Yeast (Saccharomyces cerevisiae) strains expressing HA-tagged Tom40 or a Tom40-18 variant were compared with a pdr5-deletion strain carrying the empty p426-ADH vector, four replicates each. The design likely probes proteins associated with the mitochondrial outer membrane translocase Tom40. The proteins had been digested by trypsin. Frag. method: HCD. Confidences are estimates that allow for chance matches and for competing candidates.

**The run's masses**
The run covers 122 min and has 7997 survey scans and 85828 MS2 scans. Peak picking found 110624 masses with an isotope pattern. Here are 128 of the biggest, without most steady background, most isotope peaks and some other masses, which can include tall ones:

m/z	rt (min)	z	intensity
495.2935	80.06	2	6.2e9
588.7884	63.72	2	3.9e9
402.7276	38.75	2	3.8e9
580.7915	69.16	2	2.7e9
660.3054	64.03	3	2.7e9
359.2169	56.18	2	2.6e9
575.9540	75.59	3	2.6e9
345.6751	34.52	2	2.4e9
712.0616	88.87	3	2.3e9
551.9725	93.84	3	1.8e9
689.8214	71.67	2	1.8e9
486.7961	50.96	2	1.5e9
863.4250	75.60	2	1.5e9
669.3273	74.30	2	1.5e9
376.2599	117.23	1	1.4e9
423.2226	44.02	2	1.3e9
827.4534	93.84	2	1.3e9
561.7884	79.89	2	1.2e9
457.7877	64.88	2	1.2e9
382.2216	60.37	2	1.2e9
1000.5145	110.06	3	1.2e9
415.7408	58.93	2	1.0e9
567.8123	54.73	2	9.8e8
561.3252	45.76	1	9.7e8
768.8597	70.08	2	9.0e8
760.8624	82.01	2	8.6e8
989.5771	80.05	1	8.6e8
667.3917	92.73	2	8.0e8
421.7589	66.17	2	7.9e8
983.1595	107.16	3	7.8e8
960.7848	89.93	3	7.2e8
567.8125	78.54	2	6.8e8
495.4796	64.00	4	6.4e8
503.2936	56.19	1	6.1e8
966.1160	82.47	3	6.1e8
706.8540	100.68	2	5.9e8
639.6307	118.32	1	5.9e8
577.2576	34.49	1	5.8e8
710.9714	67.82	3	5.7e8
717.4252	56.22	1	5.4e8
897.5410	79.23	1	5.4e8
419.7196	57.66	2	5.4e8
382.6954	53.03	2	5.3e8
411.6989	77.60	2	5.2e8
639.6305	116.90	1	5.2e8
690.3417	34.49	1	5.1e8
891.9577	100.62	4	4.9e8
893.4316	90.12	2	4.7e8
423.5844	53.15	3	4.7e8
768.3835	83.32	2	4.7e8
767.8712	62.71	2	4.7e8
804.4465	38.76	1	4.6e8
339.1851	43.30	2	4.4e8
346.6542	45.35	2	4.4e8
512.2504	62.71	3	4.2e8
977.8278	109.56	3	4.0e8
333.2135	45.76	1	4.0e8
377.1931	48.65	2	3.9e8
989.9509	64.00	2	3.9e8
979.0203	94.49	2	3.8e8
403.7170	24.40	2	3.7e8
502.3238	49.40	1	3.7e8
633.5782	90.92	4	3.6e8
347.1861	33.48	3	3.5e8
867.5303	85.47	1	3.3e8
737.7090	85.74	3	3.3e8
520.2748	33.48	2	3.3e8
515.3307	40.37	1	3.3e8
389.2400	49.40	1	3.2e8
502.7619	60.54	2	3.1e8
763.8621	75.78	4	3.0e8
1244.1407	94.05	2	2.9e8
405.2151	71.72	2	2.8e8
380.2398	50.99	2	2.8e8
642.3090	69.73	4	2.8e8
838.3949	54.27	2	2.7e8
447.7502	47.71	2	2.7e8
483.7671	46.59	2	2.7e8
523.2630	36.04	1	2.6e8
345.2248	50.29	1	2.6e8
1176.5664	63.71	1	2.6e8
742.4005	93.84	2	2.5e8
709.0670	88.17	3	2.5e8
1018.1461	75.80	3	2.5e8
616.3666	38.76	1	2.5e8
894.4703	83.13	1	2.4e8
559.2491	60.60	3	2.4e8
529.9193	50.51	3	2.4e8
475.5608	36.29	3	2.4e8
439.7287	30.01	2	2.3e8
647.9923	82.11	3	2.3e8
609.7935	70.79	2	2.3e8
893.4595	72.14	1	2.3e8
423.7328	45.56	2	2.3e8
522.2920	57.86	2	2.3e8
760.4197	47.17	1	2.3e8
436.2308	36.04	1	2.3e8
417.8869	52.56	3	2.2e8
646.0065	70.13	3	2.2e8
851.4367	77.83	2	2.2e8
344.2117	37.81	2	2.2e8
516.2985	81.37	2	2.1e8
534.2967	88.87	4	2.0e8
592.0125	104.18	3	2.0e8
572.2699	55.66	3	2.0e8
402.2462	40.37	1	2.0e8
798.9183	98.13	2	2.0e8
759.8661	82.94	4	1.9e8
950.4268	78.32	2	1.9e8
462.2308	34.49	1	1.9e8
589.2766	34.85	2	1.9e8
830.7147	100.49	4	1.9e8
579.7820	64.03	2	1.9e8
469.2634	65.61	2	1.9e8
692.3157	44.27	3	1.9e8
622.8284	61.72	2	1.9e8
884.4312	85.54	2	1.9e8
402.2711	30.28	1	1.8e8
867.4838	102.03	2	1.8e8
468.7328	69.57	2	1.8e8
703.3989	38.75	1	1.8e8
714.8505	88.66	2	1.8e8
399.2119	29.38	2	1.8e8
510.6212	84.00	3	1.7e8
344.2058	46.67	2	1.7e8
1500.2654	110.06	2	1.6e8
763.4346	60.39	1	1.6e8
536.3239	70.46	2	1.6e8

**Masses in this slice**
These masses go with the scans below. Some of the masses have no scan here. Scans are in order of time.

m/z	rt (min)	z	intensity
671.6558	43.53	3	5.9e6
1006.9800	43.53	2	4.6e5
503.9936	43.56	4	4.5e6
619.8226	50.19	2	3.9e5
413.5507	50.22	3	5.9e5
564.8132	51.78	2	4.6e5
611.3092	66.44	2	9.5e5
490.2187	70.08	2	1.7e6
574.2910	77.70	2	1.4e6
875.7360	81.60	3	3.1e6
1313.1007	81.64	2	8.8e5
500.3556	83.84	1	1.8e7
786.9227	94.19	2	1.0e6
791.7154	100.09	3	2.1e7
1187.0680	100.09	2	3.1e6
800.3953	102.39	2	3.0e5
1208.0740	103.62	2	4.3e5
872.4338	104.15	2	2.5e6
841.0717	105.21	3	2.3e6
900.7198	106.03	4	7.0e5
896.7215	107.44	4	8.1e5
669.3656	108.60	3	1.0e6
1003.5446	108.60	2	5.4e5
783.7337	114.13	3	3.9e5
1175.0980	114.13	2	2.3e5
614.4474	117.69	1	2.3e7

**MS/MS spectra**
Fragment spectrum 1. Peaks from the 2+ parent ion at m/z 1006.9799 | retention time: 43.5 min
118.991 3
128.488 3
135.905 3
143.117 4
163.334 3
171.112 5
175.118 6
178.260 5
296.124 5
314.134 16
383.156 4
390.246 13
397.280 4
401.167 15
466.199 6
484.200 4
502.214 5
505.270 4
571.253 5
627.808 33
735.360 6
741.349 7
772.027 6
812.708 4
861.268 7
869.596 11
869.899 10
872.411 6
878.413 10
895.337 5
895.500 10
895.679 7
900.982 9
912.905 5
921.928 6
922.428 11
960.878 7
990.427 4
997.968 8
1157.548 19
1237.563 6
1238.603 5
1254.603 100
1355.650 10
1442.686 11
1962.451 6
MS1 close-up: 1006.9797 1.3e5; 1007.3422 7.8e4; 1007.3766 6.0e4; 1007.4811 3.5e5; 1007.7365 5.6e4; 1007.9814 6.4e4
Peptide matches:
- AVSPTDSTPPSTHTEDSKR | 99%
Peak labels: 175.118 is y1, 390.246 is y3, 505.270 is y4, 735.360 is y6, 872.411 is y7, 1157.548 is y10, 1254.603 is y11, 627.808 is y11++, 1355.650 is y12, 1442.686 is y13, 878.413 is y16++, 921.928 is y17++, 171.112 is b2, 869.899 is y16-NH3++, 143.117 is a2, 997.968 is prec-H2O++, 296.124 is internal-PTD-H2O, 314.134 is internal-PTD, 401.167 is internal-SPTD, 502.214 is internal-PTDST, 922.428 is y17++ iso1

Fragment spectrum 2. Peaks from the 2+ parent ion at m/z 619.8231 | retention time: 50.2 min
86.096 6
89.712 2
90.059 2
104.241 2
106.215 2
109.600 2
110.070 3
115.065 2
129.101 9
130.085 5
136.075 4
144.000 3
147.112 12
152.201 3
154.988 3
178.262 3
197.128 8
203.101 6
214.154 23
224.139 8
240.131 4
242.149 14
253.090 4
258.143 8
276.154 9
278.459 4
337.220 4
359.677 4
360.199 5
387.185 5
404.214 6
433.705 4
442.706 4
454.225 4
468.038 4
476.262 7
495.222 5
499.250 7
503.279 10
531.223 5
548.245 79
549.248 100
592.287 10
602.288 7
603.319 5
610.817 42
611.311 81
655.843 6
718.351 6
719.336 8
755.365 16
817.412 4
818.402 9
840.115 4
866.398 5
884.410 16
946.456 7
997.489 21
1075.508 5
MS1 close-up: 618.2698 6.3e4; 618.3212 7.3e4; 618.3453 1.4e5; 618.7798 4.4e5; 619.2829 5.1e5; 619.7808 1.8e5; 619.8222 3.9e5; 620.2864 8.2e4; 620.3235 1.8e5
Peptide matches:
- QLIEHDVQEK | 99%
Peak labels: 147.112 is y1, 276.154 is y2, 404.214 is y3, 503.279 is y4, 755.365 is y6, 884.410 is y7, 442.706 is y7++, 997.489 is y8, 499.250 is y8++, 242.149 is b2, 129.101 is y1-H2O, 130.085 is y1-NH3, 258.143 is y2-H2O, 387.185 is y3-NH3, 866.398 is y7-H2O, 433.705 is y7-H2O++, 224.139 is b2-H2O, 337.220 is b3-H2O, 603.319 is b5-H2O, 718.351 is b6-H2O, 719.336 is b6-NH3, 359.677 is b6-H2O++, 817.412 is b7-H2O, 818.402 is b7-NH3, 946.456 is b8-NH3, 1075.508 is b9-NH3, 214.154 is a2, 610.817 is prec-H2O++, 611.311 is prec-NH3++, 253.090 is internal-HD, 495.222 is internal-IEHD, 86.096 is imm L/I, 110.070 is imm H

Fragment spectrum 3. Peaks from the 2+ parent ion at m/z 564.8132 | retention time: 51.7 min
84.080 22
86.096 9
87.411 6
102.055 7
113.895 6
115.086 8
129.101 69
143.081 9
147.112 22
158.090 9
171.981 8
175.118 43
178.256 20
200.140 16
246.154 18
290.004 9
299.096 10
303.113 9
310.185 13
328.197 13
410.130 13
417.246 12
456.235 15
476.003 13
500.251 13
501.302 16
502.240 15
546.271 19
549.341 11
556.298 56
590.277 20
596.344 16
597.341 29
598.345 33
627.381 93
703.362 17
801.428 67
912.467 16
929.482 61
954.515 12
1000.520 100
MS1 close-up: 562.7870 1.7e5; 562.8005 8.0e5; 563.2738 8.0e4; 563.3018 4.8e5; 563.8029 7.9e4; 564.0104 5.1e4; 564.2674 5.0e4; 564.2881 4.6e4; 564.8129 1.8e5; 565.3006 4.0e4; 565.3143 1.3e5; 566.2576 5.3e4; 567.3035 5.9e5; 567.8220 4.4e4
Peptide matches:
- KAQC[+71.0371]PIIER | 90%
Peak labels: 175.118 is y1, 417.246 is y3, 627.381 is y5, 801.428 is y6, 929.482 is y7, 1000.520 is y8, 200.140 is b2, 328.197 is b3, 502.240 is b4, 954.515 is b8, 158.090 is y1-NH3, 912.467 is y7-NH3, 456.235 is y7-H2O++, 310.185 is b3-H2O, 556.298 is prec-NH3++, 303.113 is internal-QC[+71.0371], 84.080 is imm K-NH3, 86.096 is imm L/I, 102.055 is imm E

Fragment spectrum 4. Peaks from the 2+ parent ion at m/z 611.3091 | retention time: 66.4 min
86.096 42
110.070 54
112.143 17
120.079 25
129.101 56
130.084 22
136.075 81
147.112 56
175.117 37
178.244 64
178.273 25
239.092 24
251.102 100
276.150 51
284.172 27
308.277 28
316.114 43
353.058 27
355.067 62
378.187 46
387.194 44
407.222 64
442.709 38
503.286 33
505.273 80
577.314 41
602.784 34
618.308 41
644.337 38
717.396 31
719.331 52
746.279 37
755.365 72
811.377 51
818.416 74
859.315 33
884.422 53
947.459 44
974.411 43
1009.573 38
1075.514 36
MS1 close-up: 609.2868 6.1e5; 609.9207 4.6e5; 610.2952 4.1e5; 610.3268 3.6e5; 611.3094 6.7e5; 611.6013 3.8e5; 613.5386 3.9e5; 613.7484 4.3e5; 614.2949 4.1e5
Compared with scan 2, the neutral mass is about 17.03 Da lighter. Recurring here: scan 2's y1, y4, y6, y7 and y7++.
Peptide matches:
- (pyro)-QLIEHDVQEK | 99%
Peak labels: 147.112 is y1, 503.286 is y4, 618.308 is y5, 755.365 is y6, 378.187 is y6++, 884.422 is y7, 442.709 is y7++, 719.331 is b6, 818.416 is b7, 1075.514 is b9, 129.101 is y1-H2O, 130.084 is y1-NH3, 387.194 is y3-NH3, 602.784 is prec-NH3++, 86.096 is imm L/I, 110.070 is imm H

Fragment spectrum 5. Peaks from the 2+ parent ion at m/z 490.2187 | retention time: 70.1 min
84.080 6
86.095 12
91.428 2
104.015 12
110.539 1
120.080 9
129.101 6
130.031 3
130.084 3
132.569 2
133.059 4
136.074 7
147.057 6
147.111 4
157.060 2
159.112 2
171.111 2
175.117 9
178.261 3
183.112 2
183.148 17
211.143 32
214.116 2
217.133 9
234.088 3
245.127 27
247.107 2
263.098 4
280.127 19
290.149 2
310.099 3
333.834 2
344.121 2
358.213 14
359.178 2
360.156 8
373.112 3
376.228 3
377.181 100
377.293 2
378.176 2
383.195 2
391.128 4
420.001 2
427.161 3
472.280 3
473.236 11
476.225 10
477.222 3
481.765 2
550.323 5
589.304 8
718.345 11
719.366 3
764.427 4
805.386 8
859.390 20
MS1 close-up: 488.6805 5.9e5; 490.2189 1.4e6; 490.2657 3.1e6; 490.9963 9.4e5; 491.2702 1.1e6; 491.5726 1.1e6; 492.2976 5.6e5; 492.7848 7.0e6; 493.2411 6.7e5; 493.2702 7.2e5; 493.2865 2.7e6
Peptide matches:
- C[+71.0371]SEIWDR | 90%
Peak labels: 175.117 is y1, 290.149 is y2, 476.225 is y3, 589.304 is y4, 718.345 is y5, 805.386 is y6, 391.128 is b3, 373.112 is b3-H2O, 147.057 is a1, 234.088 is a2, 86.095 is imm L/I

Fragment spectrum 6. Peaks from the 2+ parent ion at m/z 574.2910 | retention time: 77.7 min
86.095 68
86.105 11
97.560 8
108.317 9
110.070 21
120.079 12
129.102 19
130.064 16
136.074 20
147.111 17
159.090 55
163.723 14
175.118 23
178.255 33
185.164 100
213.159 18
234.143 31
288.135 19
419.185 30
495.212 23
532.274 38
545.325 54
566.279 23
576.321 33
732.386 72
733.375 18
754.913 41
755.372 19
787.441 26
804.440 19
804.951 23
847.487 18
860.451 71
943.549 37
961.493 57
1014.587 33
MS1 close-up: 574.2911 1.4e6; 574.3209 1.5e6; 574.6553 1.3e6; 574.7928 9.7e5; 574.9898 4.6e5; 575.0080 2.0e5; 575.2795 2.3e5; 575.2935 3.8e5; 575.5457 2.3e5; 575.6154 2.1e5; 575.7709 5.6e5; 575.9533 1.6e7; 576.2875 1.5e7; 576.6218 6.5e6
Peptide matches:
- WTQSLLEDR | 99%
Peak labels: 175.118 is y1, 419.185 is y3, 532.274 is y4, 732.386 is y6, 860.451 is y7, 961.493 is y8, 288.135 is b2, 86.095 is imm L/I, 159.090 is imm W

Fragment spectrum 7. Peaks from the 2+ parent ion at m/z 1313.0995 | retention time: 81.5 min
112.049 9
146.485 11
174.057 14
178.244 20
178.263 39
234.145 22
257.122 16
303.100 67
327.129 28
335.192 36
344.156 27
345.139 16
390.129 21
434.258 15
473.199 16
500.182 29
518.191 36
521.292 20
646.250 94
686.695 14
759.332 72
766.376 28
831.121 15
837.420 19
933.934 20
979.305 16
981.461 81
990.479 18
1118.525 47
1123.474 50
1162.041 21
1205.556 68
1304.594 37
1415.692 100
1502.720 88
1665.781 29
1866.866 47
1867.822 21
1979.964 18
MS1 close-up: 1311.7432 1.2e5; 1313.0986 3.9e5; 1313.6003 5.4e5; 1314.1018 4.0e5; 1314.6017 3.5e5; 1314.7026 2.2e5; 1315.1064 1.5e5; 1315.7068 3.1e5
Peptide matches:
- [+42.0106]-MESQQLSNYSPISHGSAC[+71.0371]ASVTSK | 90%
Peak labels: 234.145 is y2, 335.192 is y3, 434.258 is y4, 521.292 is y5, 766.376 is y7, 837.420 is y8, 981.461 is y10, 1118.525 is y11, 1205.556 is y12, 1415.692 is y14, 1502.720 is y15, 1665.781 is y16, 1866.866 is y18, 933.934 is y18++, 1979.964 is y19, 990.479 is y19++, 1162.041 is y22++, 174.057 is b1, 303.100 is b2, 390.129 is b3, 518.191 is b4, 646.250 is b5, 759.332 is b6, 1123.474 is b9, 500.182 is b4-H2O, 1304.594 is prec-NH3++, 257.122 is internal-QQ, 327.129 is internal-ESQ-H2O, 344.156 is internal-SQQ, 345.139 is internal-ESQ, 473.199 is internal-ESQQ

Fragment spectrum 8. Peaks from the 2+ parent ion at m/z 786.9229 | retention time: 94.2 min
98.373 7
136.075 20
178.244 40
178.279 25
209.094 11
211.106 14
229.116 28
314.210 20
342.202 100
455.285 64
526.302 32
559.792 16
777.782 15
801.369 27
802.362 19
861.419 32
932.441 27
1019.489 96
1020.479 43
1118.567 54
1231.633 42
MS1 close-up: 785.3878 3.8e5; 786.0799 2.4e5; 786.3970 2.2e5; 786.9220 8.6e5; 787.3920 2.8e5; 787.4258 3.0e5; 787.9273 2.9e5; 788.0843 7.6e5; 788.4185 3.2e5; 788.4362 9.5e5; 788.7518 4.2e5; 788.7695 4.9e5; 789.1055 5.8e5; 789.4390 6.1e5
Peptide matches:
- (ac)-SVILVSAGYDHTIR | 99%
Peak labels: 526.302 is y4, 861.419 is y7, 932.441 is y8, 1019.489 is y9, 1118.567 is y10, 559.792 is y10++, 1231.633 is y11, 229.116 is b2, 342.202 is b3, 455.285 is b4, 211.106 is b2-H2O, 314.210 is a3, 136.075 is imm Y

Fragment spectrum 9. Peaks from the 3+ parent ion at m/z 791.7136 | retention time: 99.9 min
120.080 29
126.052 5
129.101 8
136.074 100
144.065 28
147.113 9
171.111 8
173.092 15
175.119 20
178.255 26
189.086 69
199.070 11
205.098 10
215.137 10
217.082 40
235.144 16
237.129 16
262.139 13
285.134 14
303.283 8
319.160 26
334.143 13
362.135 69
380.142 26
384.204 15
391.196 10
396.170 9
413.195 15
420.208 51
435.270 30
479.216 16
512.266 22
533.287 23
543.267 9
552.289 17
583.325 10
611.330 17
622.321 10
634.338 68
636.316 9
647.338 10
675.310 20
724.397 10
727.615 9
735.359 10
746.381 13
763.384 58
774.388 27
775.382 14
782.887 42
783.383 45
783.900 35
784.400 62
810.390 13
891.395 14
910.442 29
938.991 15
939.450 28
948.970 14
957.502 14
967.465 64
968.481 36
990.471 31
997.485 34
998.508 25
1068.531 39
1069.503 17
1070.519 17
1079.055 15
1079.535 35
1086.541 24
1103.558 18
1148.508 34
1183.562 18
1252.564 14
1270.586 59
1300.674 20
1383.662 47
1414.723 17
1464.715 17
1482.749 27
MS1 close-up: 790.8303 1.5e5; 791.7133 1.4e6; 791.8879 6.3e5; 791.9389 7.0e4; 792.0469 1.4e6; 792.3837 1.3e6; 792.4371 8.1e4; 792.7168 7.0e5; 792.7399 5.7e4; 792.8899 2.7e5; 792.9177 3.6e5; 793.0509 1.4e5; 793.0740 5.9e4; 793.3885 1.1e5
Peptide matches:
- DTYVQFHVLSDTGFETLTGDK | 99%
Peak labels: 147.113 is y1, 262.139 is y2, 319.160 is y3, 420.208 is y4, 533.287 is y5, 634.338 is y6, 763.384 is y7, 910.442 is y8, 967.465 is y9, 1068.531 is y10, 1183.562 is y11, 1270.586 is y12, 1383.662 is y13, 1482.749 is y14, 810.390 is y15++, 997.485 is y18++, 217.082 is b2, 380.142 is b3, 479.216 is b4, 891.395 is b7, 990.471 is b8, 1103.558 is b9, 552.289 is b9++, 129.101 is y1-H2O, 1252.564 is y12-H2O, 1464.715 is y14-H2O, 939.450 is y17-NH3++, 1070.519 is y19-NH3++, 199.070 is b2-H2O, 362.135 is b3-H2O, 1086.541 is b9-NH3, 543.267 is b9-H2O++, 189.086 is a2, 205.098 is internal-GF, 215.137 is internal-TL, 285.134 is internal-FH, 384.204 is internal-FHV, 391.196 is internal-YVQ, 413.195 is internal-QFH, 120.080 is imm F, 136.074 is imm Y

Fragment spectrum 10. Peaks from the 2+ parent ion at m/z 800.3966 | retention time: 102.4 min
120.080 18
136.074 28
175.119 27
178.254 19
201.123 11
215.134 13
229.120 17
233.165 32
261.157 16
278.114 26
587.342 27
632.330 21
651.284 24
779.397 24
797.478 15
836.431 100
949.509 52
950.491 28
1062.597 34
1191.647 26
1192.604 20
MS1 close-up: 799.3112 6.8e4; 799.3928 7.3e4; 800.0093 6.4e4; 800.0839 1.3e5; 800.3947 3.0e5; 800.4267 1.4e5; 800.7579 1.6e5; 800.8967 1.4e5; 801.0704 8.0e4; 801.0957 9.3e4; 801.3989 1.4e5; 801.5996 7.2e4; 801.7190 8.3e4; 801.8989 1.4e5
Peptide matches:
- GGYMEIIGFSQEIR | 99%
Peak labels: 175.119 is y1, 632.330 is y5, 779.397 is y6, 836.431 is y7, 949.509 is y8, 1062.597 is y9, 1191.647 is y10, 278.114 is b3, 651.284 is b6, 120.080 is imm F, 136.074 is imm Y

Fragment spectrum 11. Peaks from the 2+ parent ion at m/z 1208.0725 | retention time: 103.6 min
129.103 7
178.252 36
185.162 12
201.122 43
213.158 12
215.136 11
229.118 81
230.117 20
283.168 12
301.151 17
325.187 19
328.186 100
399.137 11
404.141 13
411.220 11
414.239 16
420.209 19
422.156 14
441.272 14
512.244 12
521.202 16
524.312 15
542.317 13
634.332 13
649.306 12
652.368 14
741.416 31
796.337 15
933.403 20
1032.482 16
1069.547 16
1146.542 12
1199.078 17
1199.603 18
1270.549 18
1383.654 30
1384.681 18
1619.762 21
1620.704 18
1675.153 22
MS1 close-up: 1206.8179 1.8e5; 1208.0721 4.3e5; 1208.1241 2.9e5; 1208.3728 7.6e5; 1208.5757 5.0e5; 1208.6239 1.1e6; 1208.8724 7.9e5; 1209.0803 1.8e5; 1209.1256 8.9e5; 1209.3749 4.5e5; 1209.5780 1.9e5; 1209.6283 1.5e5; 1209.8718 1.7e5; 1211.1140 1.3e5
Peptide matches: no peptide assigned

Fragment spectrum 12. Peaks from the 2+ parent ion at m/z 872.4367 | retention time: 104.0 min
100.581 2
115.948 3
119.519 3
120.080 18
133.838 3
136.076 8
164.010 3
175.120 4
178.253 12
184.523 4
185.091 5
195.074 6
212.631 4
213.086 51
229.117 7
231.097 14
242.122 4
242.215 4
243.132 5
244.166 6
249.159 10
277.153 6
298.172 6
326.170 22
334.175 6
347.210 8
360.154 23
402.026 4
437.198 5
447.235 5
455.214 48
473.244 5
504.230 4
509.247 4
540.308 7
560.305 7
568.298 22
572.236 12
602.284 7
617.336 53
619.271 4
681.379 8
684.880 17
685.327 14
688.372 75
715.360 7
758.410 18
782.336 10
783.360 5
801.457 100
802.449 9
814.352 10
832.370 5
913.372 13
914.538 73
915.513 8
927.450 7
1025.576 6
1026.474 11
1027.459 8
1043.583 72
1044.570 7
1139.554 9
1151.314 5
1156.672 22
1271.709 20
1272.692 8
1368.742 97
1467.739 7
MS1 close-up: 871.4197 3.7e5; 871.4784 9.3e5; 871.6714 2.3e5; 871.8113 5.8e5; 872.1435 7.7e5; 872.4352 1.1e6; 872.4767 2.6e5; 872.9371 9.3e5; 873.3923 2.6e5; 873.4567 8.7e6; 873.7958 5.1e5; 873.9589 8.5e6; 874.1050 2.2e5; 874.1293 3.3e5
Peptide matches:
- LYGASLLLMYDGDANK | 90%
Peak labels: 619.271 is y6, 782.336 is y7, 913.372 is y8, 1026.474 is y9, 1139.554 is y10, 1467.739 is y14, 277.153 is b2, 334.175 is b3, 249.159 is a2, 136.076 is imm Y

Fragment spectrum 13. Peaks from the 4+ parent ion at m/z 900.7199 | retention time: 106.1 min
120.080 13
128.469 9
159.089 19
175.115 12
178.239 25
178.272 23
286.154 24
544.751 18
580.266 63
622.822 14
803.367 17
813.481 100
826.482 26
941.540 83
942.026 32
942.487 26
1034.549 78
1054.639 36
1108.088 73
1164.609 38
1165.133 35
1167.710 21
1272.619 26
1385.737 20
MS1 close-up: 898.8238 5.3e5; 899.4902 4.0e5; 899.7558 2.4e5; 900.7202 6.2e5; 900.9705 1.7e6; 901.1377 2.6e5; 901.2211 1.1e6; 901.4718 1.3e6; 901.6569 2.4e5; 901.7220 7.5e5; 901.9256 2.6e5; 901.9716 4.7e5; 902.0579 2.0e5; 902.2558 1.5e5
Peptide matches:
- VWNKPSDM(ox)NALIFWDDNELQLLKPSLVLER | 90%
Peak labels: 813.481 is y7, 826.482 is y14++, 1034.549 is y17++, 1108.088 is y18++, 286.154 is b2, 544.751 is b9++, 580.266 is b10++, 1272.619 is b11, 120.080 is imm F, 159.089 is imm W

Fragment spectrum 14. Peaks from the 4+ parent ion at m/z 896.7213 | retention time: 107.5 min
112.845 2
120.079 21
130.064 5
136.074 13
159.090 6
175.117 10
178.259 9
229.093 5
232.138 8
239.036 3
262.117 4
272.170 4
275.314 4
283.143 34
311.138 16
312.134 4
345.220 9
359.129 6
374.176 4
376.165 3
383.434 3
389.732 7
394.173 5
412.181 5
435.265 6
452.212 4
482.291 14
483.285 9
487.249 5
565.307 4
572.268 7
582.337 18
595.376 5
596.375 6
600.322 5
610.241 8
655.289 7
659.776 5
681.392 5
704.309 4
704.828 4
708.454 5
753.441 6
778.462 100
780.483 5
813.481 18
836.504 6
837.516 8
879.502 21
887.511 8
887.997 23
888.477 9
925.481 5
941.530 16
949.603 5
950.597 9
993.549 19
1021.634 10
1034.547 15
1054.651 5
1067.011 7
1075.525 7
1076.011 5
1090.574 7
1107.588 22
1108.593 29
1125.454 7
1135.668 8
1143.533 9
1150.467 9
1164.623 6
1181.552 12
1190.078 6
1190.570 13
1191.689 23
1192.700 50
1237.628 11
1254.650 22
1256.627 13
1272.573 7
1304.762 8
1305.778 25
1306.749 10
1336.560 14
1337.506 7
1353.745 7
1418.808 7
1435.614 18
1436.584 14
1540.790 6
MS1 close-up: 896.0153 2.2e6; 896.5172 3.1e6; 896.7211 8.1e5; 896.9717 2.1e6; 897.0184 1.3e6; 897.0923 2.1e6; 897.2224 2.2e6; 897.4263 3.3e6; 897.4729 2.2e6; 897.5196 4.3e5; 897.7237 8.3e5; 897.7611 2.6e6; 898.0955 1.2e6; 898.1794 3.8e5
Relative to scan 13, the neutral mass is about 15.99 Da lighter. The peaks in common include that scan's y7 and y17++. Moved by the same mass, divided by the ion's charge: that scan's b10++ to 572.268, b11 to 1256.627.
Peptide matches:
- VWNKPSDMNALIFWDDNELQLLKPSLVLER | 60%
Peak labels: 175.117 is y1, 813.481 is y7, 1054.651 is y9, 941.530 is y16++, 1034.547 is y17++, 1164.623 is y19++, 1143.533 is b10, 572.268 is b10++, 1256.627 is b11, 120.079 is imm F, 159.090 is imm W
Probable second peptide in the scan: FYTEWGNHDWVFNNTPVFFLR, charge 3, m/z 897.09; its peaks: 311.138 is b2, 582.337 is y4, 778.462 is y6, 879.502 is y7, 993.549 is y8, 1107.588 is y9

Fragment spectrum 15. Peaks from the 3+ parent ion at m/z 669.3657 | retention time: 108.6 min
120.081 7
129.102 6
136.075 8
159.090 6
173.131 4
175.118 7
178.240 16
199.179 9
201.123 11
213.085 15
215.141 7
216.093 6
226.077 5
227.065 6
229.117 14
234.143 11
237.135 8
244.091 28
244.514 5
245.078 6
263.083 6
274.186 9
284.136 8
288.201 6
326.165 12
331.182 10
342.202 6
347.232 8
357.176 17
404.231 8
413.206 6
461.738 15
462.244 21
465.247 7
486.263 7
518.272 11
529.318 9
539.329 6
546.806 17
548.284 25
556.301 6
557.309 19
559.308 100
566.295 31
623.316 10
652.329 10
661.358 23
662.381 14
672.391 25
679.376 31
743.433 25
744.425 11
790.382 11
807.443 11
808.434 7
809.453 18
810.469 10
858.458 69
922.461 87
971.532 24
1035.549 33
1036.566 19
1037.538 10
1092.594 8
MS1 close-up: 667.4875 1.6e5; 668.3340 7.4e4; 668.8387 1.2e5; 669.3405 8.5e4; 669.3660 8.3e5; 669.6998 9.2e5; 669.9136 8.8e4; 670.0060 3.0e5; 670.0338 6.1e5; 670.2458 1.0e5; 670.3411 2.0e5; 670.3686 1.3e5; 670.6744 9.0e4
Peptide matches:
- HVDLTIQDLLDAIPDISK | 99%
Peak labels: 234.143 is y2, 347.232 is y3, 559.308 is y5, 672.391 is y6, 743.433 is y7, 858.458 is y8, 971.532 is y9, 237.135 is b2, 465.247 is b4, 566.295 is b5, 679.376 is b6, 807.443 is b7, 922.461 is b8, 461.738 is b8++, 1035.549 is b9, 518.272 is b9++, 129.102 is y1-H2O, 548.284 is b5-H2O, 661.358 is b6-H2O, 331.182 is b6-H2O++, 623.316 is b11-H2O++, 201.123 is internal-IS, 213.085 is internal-PD, 215.141 is internal-LT, 229.117 is internal-DL, 244.091 is internal-QD, 342.202 is internal-DLL, 357.176 is internal-IQD, 413.206 is internal-PDIS

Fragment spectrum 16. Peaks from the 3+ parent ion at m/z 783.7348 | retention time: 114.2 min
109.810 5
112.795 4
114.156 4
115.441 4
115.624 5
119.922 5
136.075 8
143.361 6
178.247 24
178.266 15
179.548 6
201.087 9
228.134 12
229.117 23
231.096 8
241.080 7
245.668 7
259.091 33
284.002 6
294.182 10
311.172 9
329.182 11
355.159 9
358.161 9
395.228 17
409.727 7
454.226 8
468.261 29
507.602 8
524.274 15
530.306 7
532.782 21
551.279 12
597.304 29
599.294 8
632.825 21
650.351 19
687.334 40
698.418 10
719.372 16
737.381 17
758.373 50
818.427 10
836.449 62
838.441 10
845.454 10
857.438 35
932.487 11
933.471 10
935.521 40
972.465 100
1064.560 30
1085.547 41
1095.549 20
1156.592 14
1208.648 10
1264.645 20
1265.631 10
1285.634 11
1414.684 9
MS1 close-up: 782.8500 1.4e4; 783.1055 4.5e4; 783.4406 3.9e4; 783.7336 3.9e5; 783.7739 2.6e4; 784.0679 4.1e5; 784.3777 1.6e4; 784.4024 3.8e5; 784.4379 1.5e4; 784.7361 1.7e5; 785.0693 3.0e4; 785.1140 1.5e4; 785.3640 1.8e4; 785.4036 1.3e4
Peptide matches:
- VPEQPVSVVEEAIDVAYETFK | 90%
- PVEQPVSVVEEAIDVAYETFK | 5%
The order of two neighbouring residues is in doubt.
Peak labels for the leading candidate: 294.182 is y2, 395.228 is y3, 524.274 is y4, 687.334 is y5, 758.373 is y6, 857.438 is y7, 972.465 is y8, 1085.547 is y9, 1156.592 is y10, 1285.634 is y11, 1414.684 is y12, 454.226 is b4, 551.279 is b5, 650.351 is b6, 737.381 is b7, 836.449 is b8, 935.521 is b9, 1064.560 is b10, 1264.645 is b12, 719.372 is b7-H2O, 201.087 is internal-EA, 229.117 is internal-VE, 231.096 is internal-ET, 241.080 is internal-EE-H2O, 259.091 is internal-EE, 355.159 is internal-PEQ, 358.161 is internal-VEE, 136.075 is imm Y

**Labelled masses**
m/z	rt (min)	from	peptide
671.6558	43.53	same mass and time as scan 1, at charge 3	AVSPTDSTPPSTHTEDSKR
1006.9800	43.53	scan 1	AVSPTDSTPPSTHTEDSKR
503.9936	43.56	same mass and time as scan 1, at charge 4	AVSPTDSTPPSTHTEDSKR
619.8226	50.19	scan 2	QLIEHDVQEK
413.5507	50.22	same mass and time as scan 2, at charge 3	QLIEHDVQEK
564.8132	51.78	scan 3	KAQC[+71.0371]PIIER
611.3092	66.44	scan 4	(pyro)-QLIEHDVQEK
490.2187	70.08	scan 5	C[+71.0371]SEIWDR
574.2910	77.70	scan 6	WTQSLLEDR
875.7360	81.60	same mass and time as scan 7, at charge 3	[+42.0106]-MESQQLSNYSPISHGSAC[+71.0371]ASVTSK
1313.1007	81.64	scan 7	[+42.0106]-MESQQLSNYSPISHGSAC[+71.0371]ASVTSK
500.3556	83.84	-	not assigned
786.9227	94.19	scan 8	(ac)-SVILVSAGYDHTIR
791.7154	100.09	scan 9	DTYVQFHVLSDTGFETLTGDK
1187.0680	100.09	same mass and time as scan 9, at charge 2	DTYVQFHVLSDTGFETLTGDK
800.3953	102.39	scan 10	GGYMEIIGFSQEIR
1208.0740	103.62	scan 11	not assigned
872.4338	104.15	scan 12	LYGASLLLMYDGDANK
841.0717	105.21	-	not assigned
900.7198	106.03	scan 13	VWNKPSDM(ox)NALIFWDDNELQLLKPSLVLER
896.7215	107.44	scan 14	VWNKPSDMNALIFWDDNELQLLKPSLVLER (uncertain)
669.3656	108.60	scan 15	HVDLTIQDLLDAIPDISK
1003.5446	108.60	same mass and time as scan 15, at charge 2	HVDLTIQDLLDAIPDISK
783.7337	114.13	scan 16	VPEQPVSVVEEAIDVAYETFK
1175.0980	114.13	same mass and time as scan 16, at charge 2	VPEQPVSVVEEAIDVAYETFK
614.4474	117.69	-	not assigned